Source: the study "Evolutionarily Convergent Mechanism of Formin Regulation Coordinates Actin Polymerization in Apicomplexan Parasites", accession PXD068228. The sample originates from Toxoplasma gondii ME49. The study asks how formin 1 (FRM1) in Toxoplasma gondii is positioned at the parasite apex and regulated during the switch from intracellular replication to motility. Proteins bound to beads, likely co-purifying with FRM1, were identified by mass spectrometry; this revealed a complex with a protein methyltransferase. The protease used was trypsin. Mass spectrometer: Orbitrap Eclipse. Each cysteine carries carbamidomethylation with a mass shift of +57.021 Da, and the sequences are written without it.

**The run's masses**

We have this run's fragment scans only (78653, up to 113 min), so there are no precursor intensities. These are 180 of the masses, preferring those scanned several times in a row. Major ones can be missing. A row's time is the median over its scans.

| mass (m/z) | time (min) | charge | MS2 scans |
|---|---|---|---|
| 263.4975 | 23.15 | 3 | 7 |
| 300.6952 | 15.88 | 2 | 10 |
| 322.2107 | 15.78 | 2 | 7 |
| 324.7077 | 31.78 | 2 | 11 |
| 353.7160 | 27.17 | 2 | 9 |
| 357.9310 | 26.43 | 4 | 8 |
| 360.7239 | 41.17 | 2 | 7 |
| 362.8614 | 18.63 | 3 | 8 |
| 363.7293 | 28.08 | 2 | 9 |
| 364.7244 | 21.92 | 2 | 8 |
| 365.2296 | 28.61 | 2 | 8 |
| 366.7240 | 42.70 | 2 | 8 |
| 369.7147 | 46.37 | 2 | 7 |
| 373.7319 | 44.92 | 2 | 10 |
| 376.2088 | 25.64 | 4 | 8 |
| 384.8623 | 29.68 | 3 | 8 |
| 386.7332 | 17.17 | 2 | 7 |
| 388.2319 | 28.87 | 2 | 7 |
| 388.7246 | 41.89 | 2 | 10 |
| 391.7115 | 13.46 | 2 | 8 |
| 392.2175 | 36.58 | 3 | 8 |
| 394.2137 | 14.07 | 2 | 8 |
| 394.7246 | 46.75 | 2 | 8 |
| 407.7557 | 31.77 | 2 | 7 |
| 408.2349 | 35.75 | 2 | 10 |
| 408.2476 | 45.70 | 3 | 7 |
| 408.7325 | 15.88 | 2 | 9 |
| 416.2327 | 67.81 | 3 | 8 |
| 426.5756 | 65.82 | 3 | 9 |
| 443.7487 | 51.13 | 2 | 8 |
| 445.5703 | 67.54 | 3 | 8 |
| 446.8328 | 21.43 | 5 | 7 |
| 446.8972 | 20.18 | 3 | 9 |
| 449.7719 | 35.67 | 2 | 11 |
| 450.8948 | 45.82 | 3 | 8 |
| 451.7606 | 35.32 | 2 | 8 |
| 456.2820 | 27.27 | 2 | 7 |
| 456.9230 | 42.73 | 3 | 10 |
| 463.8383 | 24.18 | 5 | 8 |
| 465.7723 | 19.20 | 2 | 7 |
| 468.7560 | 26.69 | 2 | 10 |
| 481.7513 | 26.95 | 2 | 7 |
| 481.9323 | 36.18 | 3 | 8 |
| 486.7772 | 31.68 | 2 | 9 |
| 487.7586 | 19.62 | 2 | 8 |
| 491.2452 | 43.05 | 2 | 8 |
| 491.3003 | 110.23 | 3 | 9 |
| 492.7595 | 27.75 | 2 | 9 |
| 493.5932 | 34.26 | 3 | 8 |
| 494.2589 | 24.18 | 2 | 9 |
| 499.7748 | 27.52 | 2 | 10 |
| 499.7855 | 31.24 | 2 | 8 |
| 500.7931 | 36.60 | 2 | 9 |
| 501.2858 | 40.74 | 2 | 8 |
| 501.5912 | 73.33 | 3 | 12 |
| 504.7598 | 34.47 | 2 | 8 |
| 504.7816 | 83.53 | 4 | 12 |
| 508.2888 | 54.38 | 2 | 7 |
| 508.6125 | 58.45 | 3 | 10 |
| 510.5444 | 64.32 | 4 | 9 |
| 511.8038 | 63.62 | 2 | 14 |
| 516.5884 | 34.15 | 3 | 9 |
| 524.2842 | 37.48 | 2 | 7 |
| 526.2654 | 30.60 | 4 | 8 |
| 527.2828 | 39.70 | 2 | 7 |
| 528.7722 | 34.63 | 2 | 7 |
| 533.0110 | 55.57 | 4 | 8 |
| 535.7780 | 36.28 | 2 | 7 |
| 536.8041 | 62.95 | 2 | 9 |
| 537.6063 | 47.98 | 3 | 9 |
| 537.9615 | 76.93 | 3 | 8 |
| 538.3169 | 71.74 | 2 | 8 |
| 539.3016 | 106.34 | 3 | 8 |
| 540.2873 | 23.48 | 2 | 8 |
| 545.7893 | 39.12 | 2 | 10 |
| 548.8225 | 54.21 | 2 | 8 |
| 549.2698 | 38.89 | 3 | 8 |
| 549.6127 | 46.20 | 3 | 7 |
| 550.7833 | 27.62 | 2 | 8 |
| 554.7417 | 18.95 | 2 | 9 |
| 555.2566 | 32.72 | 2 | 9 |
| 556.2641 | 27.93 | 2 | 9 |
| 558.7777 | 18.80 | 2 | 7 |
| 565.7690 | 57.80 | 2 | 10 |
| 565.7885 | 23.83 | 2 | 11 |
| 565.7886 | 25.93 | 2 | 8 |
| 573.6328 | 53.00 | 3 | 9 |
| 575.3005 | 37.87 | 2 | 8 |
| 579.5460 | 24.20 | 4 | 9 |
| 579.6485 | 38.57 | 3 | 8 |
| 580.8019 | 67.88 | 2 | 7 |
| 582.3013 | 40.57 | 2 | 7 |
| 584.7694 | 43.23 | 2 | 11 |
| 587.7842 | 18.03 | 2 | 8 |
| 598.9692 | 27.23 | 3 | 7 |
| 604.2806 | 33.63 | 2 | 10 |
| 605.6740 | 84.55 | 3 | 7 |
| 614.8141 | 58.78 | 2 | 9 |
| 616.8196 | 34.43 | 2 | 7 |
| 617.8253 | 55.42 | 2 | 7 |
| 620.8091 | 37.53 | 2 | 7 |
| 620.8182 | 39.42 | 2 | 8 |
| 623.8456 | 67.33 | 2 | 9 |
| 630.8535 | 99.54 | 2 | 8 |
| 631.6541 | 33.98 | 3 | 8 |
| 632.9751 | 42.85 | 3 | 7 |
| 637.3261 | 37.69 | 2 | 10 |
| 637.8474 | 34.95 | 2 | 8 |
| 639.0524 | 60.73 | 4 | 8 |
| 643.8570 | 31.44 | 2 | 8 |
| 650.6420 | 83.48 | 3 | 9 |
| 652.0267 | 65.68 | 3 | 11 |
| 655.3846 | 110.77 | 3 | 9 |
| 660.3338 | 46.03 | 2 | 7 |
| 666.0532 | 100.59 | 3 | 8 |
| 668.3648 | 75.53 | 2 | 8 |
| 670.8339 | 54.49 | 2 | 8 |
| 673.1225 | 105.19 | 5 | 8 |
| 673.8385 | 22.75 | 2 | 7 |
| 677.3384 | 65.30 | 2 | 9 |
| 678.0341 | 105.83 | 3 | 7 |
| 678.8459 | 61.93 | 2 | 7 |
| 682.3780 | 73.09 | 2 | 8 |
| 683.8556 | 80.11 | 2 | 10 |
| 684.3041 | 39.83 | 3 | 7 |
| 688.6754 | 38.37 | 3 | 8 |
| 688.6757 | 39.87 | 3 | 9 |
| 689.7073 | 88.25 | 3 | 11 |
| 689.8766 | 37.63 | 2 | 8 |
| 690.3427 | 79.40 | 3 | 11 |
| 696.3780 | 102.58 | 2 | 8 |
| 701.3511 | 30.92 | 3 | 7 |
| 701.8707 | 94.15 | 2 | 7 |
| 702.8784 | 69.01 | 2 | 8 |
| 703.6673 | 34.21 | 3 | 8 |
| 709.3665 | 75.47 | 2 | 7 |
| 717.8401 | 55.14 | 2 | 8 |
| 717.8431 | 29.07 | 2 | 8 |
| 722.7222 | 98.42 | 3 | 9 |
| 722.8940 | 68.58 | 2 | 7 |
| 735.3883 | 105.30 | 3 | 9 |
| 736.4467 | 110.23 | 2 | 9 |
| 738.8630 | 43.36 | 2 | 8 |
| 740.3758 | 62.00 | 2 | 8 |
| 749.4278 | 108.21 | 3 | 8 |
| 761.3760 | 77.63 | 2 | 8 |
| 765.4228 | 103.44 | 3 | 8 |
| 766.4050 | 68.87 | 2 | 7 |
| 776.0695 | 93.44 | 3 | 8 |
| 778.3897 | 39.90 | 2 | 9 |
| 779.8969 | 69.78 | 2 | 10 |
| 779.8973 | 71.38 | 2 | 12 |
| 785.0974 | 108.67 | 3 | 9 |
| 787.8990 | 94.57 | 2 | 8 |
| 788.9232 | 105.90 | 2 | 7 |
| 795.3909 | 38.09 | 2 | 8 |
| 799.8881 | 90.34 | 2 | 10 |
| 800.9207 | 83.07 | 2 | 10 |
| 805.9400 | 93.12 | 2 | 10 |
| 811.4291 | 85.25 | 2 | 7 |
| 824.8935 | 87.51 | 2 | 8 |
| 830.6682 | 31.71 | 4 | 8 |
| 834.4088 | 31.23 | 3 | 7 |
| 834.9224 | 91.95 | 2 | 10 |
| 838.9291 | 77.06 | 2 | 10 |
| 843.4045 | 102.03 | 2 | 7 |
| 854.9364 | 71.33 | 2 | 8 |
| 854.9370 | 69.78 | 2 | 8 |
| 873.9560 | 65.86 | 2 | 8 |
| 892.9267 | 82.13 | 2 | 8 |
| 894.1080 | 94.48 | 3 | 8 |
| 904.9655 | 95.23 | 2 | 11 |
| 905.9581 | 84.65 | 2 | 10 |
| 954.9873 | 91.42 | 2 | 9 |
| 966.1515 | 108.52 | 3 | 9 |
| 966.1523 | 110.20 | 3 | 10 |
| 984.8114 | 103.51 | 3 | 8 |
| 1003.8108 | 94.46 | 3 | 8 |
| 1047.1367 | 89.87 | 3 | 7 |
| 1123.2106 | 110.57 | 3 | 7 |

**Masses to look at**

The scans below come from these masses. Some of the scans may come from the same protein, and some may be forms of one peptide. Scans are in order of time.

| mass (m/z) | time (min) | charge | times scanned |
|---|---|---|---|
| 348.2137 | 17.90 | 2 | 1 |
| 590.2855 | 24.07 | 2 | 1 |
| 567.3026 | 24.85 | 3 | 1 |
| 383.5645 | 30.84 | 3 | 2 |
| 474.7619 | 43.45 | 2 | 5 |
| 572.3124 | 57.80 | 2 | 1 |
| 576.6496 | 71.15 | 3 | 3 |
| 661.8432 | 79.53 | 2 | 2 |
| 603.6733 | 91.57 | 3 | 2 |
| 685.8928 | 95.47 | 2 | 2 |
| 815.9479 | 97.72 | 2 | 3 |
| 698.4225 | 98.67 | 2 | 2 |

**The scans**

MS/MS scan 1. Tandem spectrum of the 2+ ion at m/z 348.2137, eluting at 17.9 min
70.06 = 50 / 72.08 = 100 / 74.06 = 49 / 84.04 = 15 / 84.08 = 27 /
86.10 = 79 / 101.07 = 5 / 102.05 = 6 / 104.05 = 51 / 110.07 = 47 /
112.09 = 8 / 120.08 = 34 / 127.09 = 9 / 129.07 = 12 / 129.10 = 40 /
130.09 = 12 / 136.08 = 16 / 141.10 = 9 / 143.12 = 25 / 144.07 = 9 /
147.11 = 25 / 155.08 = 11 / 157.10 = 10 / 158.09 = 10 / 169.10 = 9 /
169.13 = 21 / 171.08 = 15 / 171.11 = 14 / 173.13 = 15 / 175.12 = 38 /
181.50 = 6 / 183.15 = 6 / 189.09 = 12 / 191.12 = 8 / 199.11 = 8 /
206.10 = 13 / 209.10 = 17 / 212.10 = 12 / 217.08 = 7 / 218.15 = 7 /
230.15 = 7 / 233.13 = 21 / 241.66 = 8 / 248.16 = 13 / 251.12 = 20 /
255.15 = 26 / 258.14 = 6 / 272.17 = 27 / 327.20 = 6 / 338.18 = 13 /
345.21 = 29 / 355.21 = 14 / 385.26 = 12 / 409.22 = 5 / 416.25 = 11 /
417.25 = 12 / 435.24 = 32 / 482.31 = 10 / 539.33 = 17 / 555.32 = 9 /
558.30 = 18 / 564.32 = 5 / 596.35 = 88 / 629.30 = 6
Candidate sequences:
  VGGPLPR | 99%
Protein: DEAD box protein 1 (TGME49_207430, S8FF75)
Annotated peaks: 175.12 = y1, 272.17 = y2, 385.26 = y3, 482.31 = y4, 241.66 = y4++, 539.33 = y5, 596.35 = y6, 157.10 = b2, 158.09 = y1-NH3, 255.15 = y2-NH3, 129.10 = a2, 127.09 = int(GP-CO), 155.08 = int(GP), 212.10 = int(GGP), 70.06 = immonium P, 72.08 = immonium V, 86.10 = immonium L/I, 112.09 = immonium R-NH3

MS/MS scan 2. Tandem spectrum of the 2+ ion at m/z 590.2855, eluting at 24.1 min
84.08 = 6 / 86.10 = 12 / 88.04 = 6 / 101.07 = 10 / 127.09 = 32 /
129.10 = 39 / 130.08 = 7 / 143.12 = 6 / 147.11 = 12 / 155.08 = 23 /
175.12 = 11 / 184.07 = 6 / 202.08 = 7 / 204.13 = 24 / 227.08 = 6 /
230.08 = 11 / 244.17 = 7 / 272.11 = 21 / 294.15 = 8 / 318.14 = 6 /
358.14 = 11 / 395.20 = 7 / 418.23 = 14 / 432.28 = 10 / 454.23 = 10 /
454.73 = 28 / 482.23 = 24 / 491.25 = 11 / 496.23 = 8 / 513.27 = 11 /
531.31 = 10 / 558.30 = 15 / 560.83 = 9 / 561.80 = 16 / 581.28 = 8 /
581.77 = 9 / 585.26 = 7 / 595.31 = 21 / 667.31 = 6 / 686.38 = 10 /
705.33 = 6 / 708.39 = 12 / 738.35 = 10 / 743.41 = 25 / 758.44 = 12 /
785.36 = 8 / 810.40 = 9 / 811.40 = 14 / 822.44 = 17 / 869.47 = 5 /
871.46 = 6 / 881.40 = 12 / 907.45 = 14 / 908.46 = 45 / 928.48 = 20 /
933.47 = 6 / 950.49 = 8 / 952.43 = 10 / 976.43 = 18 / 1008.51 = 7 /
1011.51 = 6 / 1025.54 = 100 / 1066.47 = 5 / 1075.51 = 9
Candidate sequences:
  NDQNLLSTM[Oxidation]K | 99%
Protein: DEAD box protein 1 (TGME49_207430, S8FF75)
Annotated peaks: 147.11 = y1, 294.15 = y2, 395.20 = y3, 482.23 = y4, 595.31 = y5, 708.39 = y6, 822.44 = y7, 950.49 = y8, 230.08 = b2, 358.14 = b3, 585.26 = b5, 129.10 = y1-H2O, 130.08 = y1-NH3, 418.23 = y4-CH4SO, 531.31 = y5-CH4SO, 758.44 = y7-CH4SO, 933.47 = y8-NH3, 202.08 = a2, 581.28 = prec-H2O++, 581.77 = prec-NH3++, 84.08 = immonium K-NH3, 86.10 = immonium L/I, 88.04 = immonium D, 101.07 = immonium Q

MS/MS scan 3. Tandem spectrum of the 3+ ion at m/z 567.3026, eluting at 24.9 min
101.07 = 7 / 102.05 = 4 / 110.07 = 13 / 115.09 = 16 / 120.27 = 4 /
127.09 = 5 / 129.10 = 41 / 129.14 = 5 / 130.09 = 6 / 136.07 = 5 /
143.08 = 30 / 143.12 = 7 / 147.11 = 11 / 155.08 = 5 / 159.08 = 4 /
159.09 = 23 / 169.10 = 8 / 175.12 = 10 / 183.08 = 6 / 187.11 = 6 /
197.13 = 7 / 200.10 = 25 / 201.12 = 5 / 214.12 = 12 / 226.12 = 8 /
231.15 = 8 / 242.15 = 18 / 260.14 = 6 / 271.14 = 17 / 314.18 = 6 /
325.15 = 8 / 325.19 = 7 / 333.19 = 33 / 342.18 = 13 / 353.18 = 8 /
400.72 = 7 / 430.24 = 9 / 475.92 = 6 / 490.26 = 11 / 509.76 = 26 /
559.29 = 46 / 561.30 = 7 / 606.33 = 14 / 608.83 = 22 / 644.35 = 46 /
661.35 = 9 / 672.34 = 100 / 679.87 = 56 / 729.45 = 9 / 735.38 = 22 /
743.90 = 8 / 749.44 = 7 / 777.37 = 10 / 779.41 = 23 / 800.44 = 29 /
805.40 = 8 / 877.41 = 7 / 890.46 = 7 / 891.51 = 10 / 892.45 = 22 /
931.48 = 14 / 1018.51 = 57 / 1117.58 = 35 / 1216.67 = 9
Candidate sequences:
  AAAQAAVVSMKPNQASR | 99%
Protein: DEAD box protein 1 (TGME49_207430, S8FF75)
Annotated peaks: 175.12 = y1, 333.19 = y3, 672.34 = y6, 800.44 = y7, 400.72 = y7++, 931.48 = y8, 1018.51 = y9, 509.76 = y9++, 1117.58 = y10, 559.29 = y10++, 608.83 = y11++, 644.35 = y12++, 679.87 = y13++, 743.90 = y14++, 779.41 = y15++, 143.08 = b2, 214.12 = b3, 342.18 = b4, 735.38 = y14-NH3++, 325.15 = b4-NH3, 115.09 = a2, 314.18 = a4, 561.30 = prec-H2O+++, 159.08 = int(AS), 169.10 = int(VS-H2O), 187.11 = int(VS), 200.10 = int(AQ), 242.15 = int(AAV), 260.14 = int(MK), 271.14 = int(AAQ), 101.07 = immonium Q

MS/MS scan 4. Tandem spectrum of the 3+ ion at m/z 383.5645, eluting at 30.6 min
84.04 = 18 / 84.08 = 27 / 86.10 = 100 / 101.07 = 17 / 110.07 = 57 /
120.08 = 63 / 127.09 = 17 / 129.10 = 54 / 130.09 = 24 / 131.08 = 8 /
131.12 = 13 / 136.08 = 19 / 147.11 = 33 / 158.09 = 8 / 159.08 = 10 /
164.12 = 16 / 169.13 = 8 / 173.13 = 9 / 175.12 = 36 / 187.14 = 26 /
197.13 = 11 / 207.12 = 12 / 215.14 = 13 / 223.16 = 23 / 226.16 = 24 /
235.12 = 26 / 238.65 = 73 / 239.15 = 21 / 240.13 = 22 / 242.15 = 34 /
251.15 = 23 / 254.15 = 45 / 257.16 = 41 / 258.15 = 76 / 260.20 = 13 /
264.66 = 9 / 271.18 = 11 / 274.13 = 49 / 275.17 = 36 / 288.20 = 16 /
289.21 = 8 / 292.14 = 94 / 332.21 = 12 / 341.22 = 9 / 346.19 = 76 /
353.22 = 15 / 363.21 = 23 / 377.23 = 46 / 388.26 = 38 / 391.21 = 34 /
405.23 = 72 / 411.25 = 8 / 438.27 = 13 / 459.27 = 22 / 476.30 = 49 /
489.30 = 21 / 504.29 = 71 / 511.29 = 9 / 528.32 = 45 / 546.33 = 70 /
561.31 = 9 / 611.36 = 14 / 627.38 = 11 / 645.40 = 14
Candidate sequences:
  GPHIVVGTLQK | 99%
Protein: DEAD box protein 1 (TGME49_207430, S8FF75)
Annotated peaks: 147.11 = y1, 275.17 = y2, 388.26 = y3, 489.30 = y4, 546.33 = y5, 645.40 = y6, 332.21 = y9+++, 292.14 = b3, 405.23 = b4, 504.29 = b5, 129.10 = y1-H2O, 130.09 = y1-NH3, 257.16 = y2-H2O, 258.15 = y2-NH3, 528.32 = y5-H2O, 264.66 = y5-H2O++, 627.38 = y6-H2O, 274.13 = b3-H2O, 127.09 = a2, 377.23 = a4, 476.30 = a5, 131.08 = int(GT-CO), 159.08 = int(GT), 187.14 = int(TL-CO), 197.13 = int(TL-H2O), 207.12 = int(PH-CO), 215.14 = int(TL), 223.16 = int(HI-CO), 235.12 = int(PH), 242.15 = int(LQ), 251.15 = int(HI), 84.04 = immonium Q-NH3, 84.08 = immonium K-NH3, 86.10 = immonium L/I, 101.07 = immonium Q, 110.07 = immonium H

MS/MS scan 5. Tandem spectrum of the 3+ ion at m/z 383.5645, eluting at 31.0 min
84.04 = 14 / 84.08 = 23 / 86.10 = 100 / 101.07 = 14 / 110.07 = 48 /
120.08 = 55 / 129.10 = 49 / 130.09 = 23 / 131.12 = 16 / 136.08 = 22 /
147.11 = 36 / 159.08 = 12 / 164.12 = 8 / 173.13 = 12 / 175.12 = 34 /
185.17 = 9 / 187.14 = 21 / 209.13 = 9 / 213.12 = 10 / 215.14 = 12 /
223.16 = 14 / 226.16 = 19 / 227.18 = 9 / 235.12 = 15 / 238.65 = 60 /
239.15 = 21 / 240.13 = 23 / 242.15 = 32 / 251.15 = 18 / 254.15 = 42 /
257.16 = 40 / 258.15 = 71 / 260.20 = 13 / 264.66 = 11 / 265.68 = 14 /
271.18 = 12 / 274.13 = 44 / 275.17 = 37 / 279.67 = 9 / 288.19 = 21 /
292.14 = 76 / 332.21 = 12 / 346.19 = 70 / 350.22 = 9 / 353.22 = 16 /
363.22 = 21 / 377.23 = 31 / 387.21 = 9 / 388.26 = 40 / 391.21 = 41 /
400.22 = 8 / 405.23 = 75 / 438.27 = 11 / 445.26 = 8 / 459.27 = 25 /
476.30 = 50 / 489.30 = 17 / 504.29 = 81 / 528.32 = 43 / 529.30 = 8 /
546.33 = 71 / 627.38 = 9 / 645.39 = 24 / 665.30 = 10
Same precursor as scan 4 and at about the same time. The peaks in common include scan 4's b5, y1, y2, y3, y4, y5, y6 and y9+++.
Candidate sequences:
  GPHIVVGTLQK | 99%
Protein: DEAD box protein 1 (TGME49_207430, S8FF75)
Annotated peaks: 147.11 = y1, 275.17 = y2, 388.26 = y3, 489.30 = y4, 546.33 = y5, 645.39 = y6, 332.21 = y9+++, 292.14 = b3, 405.23 = b4, 504.29 = b5, 129.10 = y1-H2O, 130.09 = y1-NH3, 257.16 = y2-H2O, 258.15 = y2-NH3, 528.32 = y5-H2O, 529.30 = y5-NH3, 264.66 = y5-H2O++, 627.38 = y6-H2O, 274.13 = b3-H2O, 387.21 = b4-H2O, 377.23 = a4, 476.30 = a5, 159.08 = int(GT), 187.14 = int(TL-CO), 215.14 = int(TL), 223.16 = int(HI-CO), 235.12 = int(PH), 242.15 = int(LQ), 251.15 = int(HI), 350.22 = int(HIV), 400.22 = int(GTLQ), 84.04 = immonium Q-NH3, 84.08 = immonium K-NH3, 86.10 = immonium L/I, 101.07 = immonium Q, 110.07 = immonium H

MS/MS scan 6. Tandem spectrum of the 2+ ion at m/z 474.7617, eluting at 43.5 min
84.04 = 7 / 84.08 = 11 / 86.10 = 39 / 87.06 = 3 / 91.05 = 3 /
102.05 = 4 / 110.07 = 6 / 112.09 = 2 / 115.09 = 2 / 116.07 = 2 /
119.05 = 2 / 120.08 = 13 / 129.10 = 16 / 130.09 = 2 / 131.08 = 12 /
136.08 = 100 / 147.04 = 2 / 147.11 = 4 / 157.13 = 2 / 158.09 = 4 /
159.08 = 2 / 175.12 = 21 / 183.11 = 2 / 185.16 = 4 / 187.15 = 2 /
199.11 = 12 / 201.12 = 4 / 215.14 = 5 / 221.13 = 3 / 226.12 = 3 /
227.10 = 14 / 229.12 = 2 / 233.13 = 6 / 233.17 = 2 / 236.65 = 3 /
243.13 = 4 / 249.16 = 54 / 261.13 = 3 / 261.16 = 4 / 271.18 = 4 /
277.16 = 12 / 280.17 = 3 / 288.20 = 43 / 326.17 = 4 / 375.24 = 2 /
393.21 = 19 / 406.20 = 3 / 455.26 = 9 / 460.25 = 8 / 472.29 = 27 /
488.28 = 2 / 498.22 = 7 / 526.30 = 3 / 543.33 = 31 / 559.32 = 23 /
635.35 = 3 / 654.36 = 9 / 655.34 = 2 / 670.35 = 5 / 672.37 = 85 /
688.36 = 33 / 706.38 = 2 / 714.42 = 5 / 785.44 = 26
Candidate sequences:
  YLEAPSIR | 99%
Protein: DEAD box protein 1 (TGME49_207430, S8FF75)
Annotated peaks: 175.12 = y1, 288.20 = y2, 375.24 = y3, 472.29 = y4, 236.65 = y4++, 543.33 = y5, 672.37 = y6, 277.16 = b2, 406.20 = b3, 158.09 = y1-NH3, 271.18 = y2-NH3, 455.26 = y4-NH3, 526.30 = y5-NH3, 654.36 = y6-H2O, 655.34 = y6-NH3, 249.16 = a2, 183.11 = int(SI-H2O), 201.12 = int(SI), 215.14 = int(LE-CO), 243.13 = int(LE), 84.04 = immonium E-H2O, 86.10 = immonium L/I, 102.05 = immonium E, 112.09 = immonium R-NH3, 136.08 = immonium Y

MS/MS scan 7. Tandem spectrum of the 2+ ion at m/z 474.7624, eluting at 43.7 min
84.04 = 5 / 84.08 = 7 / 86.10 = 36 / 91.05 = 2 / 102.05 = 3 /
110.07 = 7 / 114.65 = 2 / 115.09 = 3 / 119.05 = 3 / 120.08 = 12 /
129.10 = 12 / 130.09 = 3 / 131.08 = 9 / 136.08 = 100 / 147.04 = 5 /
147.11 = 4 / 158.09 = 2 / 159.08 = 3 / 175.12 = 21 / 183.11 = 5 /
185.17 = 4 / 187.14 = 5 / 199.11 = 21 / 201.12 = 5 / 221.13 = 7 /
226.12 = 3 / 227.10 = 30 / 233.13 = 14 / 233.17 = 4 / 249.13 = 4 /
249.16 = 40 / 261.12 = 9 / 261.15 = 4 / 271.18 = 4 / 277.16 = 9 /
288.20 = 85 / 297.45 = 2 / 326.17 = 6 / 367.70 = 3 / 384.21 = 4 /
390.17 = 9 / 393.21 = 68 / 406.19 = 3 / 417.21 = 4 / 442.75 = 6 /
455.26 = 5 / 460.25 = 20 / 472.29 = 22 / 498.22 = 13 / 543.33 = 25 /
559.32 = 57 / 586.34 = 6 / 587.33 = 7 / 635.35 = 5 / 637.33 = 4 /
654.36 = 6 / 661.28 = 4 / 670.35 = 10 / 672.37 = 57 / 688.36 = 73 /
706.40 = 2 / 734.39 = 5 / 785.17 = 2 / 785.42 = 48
The same precursor as scan 6 and at about the same time. Recurring here: scan 6's b2, b3, y1, y2, y4, y5 and y6.
Candidate sequences:
  YLEAPSIR | 99%
Protein: DEAD box protein 1 (TGME49_207430, S8FF75)
Annotated peaks: 175.12 = y1, 288.20 = y2, 472.29 = y4, 543.33 = y5, 672.37 = y6, 277.16 = b2, 406.19 = b3, 158.09 = y1-NH3, 271.18 = y2-NH3, 455.26 = y4-NH3, 654.36 = y6-H2O, 249.16 = a2, 183.11 = int(SI-H2O), 201.12 = int(SI), 84.04 = immonium E-H2O, 86.10 = immonium L/I, 102.05 = immonium E, 136.08 = immonium Y

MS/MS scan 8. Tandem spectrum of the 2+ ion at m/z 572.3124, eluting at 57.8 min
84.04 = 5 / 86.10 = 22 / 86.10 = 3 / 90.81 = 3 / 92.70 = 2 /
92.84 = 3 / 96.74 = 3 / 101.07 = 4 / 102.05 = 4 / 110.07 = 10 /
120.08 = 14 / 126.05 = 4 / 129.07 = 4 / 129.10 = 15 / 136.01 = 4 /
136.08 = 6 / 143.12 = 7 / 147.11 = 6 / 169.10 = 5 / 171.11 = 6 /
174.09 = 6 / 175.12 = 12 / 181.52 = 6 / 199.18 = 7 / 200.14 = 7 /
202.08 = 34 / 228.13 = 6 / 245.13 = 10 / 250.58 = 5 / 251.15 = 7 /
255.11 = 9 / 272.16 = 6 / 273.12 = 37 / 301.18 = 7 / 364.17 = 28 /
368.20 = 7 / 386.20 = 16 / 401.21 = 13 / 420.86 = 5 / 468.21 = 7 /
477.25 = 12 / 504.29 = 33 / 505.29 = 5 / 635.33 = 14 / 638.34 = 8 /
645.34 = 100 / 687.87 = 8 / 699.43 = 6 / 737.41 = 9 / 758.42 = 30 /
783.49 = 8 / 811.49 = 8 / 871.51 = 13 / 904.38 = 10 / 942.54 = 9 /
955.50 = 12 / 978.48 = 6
Candidate sequences:
  NSALLPAICGK | 99%
Protein: DEAD box protein 1 (TGME49_207430, S8FF75)
Annotated peaks: 147.11 = y1, 364.17 = y3, 477.25 = y4, 645.34 = y6, 758.42 = y7, 871.51 = y8, 942.54 = y9, 202.08 = b2, 273.12 = b3, 386.20 = b4, 129.10 = y1-H2O, 255.11 = b3-H2O, 368.20 = b4-H2O, 174.09 = a2, 245.13 = a3, 169.10 = int(PA), 272.16 = int(SAL), 86.10 = immonium L/I

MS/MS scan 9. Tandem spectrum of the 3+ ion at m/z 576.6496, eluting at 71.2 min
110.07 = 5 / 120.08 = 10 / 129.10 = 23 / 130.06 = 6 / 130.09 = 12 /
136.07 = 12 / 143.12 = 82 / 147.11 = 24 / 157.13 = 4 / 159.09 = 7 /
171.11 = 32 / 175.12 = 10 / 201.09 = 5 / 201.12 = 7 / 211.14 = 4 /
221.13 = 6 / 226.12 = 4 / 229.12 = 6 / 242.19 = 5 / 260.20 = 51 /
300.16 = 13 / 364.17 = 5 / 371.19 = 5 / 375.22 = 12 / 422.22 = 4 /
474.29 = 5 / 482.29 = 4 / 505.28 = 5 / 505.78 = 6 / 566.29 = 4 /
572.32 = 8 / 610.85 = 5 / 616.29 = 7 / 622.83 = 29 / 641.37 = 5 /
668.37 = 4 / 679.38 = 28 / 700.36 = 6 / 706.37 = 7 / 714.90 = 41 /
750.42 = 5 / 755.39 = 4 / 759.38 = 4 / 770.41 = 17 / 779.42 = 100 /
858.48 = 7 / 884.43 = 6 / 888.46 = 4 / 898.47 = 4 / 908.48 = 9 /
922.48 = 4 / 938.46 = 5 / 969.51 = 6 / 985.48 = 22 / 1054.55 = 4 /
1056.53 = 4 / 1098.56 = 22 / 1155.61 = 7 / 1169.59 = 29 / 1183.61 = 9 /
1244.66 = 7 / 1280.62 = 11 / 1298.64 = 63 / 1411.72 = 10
Candidate sequences:
  AVEALTERPTWVDLK | 99%
Protein: DEAD box protein 1 (TGME49_207430, S8FF75)
Annotated peaks: 147.11 = y1, 260.20 = y2, 375.22 = y3, 474.29 = y4, 858.48 = y7, 572.32 = y9++, 1244.66 = y10, 622.83 = y10++, 679.38 = y11++, 714.90 = y12++, 779.42 = y13++, 171.11 = b2, 300.16 = b3, 371.19 = b4, 129.10 = y1-H2O, 130.09 = y1-NH3, 242.19 = y2-H2O, 770.41 = y13-H2O++, 143.12 = a2, 201.09 = int(EA), 201.12 = int(VE-CO), 229.12 = int(VE), 159.09 = immonium W

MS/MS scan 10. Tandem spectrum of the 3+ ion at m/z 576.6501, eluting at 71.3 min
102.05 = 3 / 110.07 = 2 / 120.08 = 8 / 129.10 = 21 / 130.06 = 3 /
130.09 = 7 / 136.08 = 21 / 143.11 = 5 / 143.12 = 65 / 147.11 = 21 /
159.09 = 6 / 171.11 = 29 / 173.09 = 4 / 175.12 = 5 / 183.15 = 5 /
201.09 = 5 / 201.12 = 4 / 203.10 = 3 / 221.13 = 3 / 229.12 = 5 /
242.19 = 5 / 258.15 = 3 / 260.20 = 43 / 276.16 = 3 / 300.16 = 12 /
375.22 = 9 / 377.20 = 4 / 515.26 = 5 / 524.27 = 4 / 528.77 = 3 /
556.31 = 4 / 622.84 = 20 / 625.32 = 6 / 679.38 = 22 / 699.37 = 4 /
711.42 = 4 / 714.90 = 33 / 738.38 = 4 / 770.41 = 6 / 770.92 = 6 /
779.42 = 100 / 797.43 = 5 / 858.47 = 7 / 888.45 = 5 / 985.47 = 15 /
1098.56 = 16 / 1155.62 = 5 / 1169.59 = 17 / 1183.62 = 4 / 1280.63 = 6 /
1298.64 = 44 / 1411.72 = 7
The same precursor as scan 9 and at about the same time. The peaks in common include scan 9's y1, y2, y3, y7, y10++, y11++, y12++ and y13++.
Candidate sequences:
  AVEALTERPTWVDLK | 99%
Protein: DEAD box protein 1 (TGME49_207430, S8FF75)
Annotated peaks: 147.11 = y1, 260.20 = y2, 375.22 = y3, 858.47 = y7, 622.84 = y10++, 679.38 = y11++, 714.90 = y12++, 779.42 = y13++, 171.11 = b2, 300.16 = b3, 129.10 = y1-H2O, 130.09 = y1-NH3, 242.19 = y2-H2O, 770.41 = y13-H2O++, 143.12 = a2, 173.09 = int(EA-CO), 201.09 = int(EA), 201.12 = int(VE-CO), 229.12 = int(VE), 102.05 = immonium E, 159.09 = immonium W

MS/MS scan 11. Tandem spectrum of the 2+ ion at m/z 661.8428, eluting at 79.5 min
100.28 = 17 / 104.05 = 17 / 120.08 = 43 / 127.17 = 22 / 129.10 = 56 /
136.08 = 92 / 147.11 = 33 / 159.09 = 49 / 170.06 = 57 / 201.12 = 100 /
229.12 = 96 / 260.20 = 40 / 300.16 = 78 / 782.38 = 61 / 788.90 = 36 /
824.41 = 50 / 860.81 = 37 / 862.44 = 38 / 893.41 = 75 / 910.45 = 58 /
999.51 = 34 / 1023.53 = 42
Candidate sequences:
  DLALQTFNCLK | 99%
Protein: DEAD box protein 1 (TGME49_207430, S8FF75)
Annotated peaks: 147.11 = y1, 260.20 = y2, 782.38 = y6, 910.45 = y7, 1023.53 = y8, 229.12 = b2, 300.16 = b3, 129.10 = y1-H2O, 893.41 = y7-NH3, 201.12 = a2, 120.08 = immonium F

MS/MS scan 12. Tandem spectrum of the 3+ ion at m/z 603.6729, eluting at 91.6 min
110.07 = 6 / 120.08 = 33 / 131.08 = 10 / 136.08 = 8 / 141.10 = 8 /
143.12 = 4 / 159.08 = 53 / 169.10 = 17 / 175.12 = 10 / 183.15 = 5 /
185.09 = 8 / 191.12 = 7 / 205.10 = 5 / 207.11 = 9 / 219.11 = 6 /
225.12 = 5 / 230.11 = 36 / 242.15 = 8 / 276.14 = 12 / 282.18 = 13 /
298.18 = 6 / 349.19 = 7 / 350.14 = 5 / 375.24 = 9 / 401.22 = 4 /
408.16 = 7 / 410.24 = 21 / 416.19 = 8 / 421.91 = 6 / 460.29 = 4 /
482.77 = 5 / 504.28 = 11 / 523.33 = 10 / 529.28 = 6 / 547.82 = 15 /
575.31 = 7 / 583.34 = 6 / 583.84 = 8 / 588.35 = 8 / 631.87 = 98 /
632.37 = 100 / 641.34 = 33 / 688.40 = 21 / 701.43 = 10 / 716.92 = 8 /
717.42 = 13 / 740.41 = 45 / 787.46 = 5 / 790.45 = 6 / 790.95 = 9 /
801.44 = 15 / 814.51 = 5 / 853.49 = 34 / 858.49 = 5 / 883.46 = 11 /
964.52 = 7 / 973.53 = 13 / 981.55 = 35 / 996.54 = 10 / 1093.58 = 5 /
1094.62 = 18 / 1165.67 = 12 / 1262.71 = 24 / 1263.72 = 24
Candidate sequences:
  TGAFGLPALQIVHESLR | 99%
Protein: DEAD box protein 1 (TGME49_207430, S8FF75)
Annotated peaks: 175.12 = y1, 375.24 = y3, 504.28 = y4, 641.34 = y5, 740.41 = y6, 853.49 = y7, 981.55 = y8, 1094.62 = y9, 547.82 = y9++, 1165.67 = y10, 583.34 = y10++, 1262.71 = y11, 631.87 = y11++, 688.40 = y12++, 716.92 = y13++, 790.45 = y14++, 159.08 = b2, 230.11 = b3, 964.52 = y8-NH3, 482.77 = y8-NH3++, 416.19 = b5-H2O, 529.28 = b6-H2O, 131.08 = a2, 141.10 = int(PA-CO), 169.10 = int(PA), 191.12 = int(AF-CO), 205.10 = int(FG), 219.11 = int(AF), 242.15 = int(LQ), 276.14 = int(GAF), 282.18 = int(LPA), 410.24 = int(PALQ), 523.33 = int(PALQI), 110.07 = immonium H, 120.08 = immonium F, 583.84 = y10++ isotope, 632.37 = y11++ isotope, 717.42 = y13++ isotope, 790.95 = y14++ isotope, 1263.72 = y11 isotope

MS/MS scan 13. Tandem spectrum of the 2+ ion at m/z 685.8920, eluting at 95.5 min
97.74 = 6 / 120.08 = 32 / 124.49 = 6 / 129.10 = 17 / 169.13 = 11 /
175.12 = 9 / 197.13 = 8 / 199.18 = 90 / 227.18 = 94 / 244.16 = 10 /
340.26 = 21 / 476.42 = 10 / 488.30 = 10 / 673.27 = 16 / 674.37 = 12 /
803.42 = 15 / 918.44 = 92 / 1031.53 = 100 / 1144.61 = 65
Candidate sequences:
  LLILDEADELVK | 99%
Protein: DEAD box protein 1 (TGME49_207430, S8FF75)
Annotated peaks: 488.30 = y4, 674.37 = y6, 803.42 = y7, 918.44 = y8, 1031.53 = y9, 1144.61 = y10, 227.18 = b2, 340.26 = b3, 129.10 = y1-H2O, 199.18 = a2

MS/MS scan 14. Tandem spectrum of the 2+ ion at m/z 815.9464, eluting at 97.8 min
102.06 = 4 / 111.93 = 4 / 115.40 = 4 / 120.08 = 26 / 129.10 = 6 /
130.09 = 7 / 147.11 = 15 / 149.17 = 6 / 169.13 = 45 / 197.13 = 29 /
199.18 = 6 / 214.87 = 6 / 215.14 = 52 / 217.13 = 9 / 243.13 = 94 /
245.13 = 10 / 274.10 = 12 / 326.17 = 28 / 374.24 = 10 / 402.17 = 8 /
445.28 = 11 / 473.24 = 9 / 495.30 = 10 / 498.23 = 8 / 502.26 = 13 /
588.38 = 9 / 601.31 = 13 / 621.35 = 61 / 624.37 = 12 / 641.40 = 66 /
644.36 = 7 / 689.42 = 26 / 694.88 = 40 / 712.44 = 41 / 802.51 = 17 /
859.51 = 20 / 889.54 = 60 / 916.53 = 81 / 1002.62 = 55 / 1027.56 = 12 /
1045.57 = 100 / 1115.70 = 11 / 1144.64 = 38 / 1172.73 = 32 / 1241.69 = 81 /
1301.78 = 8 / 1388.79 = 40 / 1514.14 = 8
Candidate sequences:
  LEFPVEGFAPVANLK | 99%
Protein: DEAD box protein 1 (TGME49_207430, S8FF75)
Annotated peaks: 147.11 = y1, 374.24 = y3, 445.28 = y4, 641.40 = y6, 712.44 = y7, 859.51 = y8, 916.53 = y9, 1045.57 = y10, 1144.64 = y11, 1241.69 = y12, 621.35 = y12++, 694.88 = y13++, 243.13 = b2, 129.10 = y1-H2O, 130.09 = y1-NH3, 624.37 = y6-NH3, 1027.56 = y10-H2O, 215.14 = a2, 169.13 = int(PV-CO), 197.13 = int(PV), 217.13 = int(FP-CO), 245.13 = int(FP), 326.17 = int(PVE), 473.24 = int(EFPV), 102.06 = immonium E, 120.08 = immonium F

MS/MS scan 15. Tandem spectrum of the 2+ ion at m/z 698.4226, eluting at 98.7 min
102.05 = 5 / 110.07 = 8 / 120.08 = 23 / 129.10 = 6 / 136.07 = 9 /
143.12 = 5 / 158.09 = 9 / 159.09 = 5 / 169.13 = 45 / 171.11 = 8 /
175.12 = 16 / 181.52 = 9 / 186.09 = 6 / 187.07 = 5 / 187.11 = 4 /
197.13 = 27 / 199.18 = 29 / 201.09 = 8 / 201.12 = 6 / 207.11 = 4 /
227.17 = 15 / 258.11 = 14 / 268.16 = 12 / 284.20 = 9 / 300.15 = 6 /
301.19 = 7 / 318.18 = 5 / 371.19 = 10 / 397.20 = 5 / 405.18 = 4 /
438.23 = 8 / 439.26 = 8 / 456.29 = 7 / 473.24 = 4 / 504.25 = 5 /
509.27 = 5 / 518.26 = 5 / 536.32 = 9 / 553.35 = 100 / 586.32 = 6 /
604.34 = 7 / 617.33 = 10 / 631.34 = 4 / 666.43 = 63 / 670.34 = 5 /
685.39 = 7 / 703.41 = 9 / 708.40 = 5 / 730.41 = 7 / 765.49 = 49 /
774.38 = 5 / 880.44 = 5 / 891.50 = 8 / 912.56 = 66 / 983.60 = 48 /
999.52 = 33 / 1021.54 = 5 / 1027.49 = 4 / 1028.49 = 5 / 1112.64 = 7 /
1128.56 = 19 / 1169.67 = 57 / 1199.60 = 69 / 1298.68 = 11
Candidate sequences:
  LLGEAFVLPPALR | 99%
Protein: DEAD box protein 1 (TGME49_207430, S8FF75)
Annotated peaks: 175.12 = y1, 456.29 = y4, 553.35 = y5, 666.43 = y6, 765.49 = y7, 912.56 = y8, 983.60 = y9, 1112.64 = y10, 1169.67 = y11, 227.17 = b2, 284.20 = b3, 631.34 = b6, 730.41 = b7, 158.09 = y1-NH3, 439.26 = y4-NH3, 536.32 = y5-NH3, 199.18 = a2, 143.12 = int(LG-CO), 171.11 = int(LG), 187.07 = int(GE), 201.09 = int(EA), 258.11 = int(GEA), 300.15 = int(LGE), 318.18 = int(AFV), 371.19 = int(LGEA), 405.18 = int(GEAF), 102.05 = immonium E, 120.08 = immonium F

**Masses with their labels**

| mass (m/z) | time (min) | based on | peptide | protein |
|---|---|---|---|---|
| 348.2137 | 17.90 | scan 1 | VGGPLPR | DEAD box protein 1 (S8FF75) |
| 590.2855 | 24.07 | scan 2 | NDQNLLSTM[Oxidation]K | DEAD box protein 1 (S8FF75) |
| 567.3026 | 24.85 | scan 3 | AAAQAAVVSMKPNQASR | DEAD box protein 1 (S8FF75) |
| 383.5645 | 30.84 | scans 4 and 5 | GPHIVVGTLQK | DEAD box protein 1 (S8FF75) |
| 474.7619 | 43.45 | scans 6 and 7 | YLEAPSIR | DEAD box protein 1 (S8FF75) |
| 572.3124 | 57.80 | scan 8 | NSALLPAICGK | DEAD box protein 1 (S8FF75) |
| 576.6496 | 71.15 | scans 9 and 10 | AVEALTERPTWVDLK | DEAD box protein 1 (S8FF75) |
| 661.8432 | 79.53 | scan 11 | DLALQTFNCLK | DEAD box protein 1 (S8FF75) |
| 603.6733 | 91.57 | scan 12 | TGAFGLPALQIVHESLR | DEAD box protein 1 (S8FF75) |
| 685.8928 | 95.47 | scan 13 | LLILDEADELVK | DEAD box protein 1 (S8FF75) |
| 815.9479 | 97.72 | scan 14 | LEFPVEGFAPVANLK | DEAD box protein 1 (S8FF75) |
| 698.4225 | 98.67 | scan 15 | LLGEAFVLPPALR | DEAD box protein 1 (S8FF75) |

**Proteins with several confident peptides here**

- Scans 1, 2, 3, 4, 5, 6, 7, 8, 9, 10, 11, 12, 13, 14 and 15: 12 peptides of DEAD box protein 1 (TGME49_207430, S8FF75). These scans cover residues 53-86, 210-233, 244-258, 288-298, 303-310, 329-339, 356-367, 406-420, 662-668 and 728-737 of its 768 residues.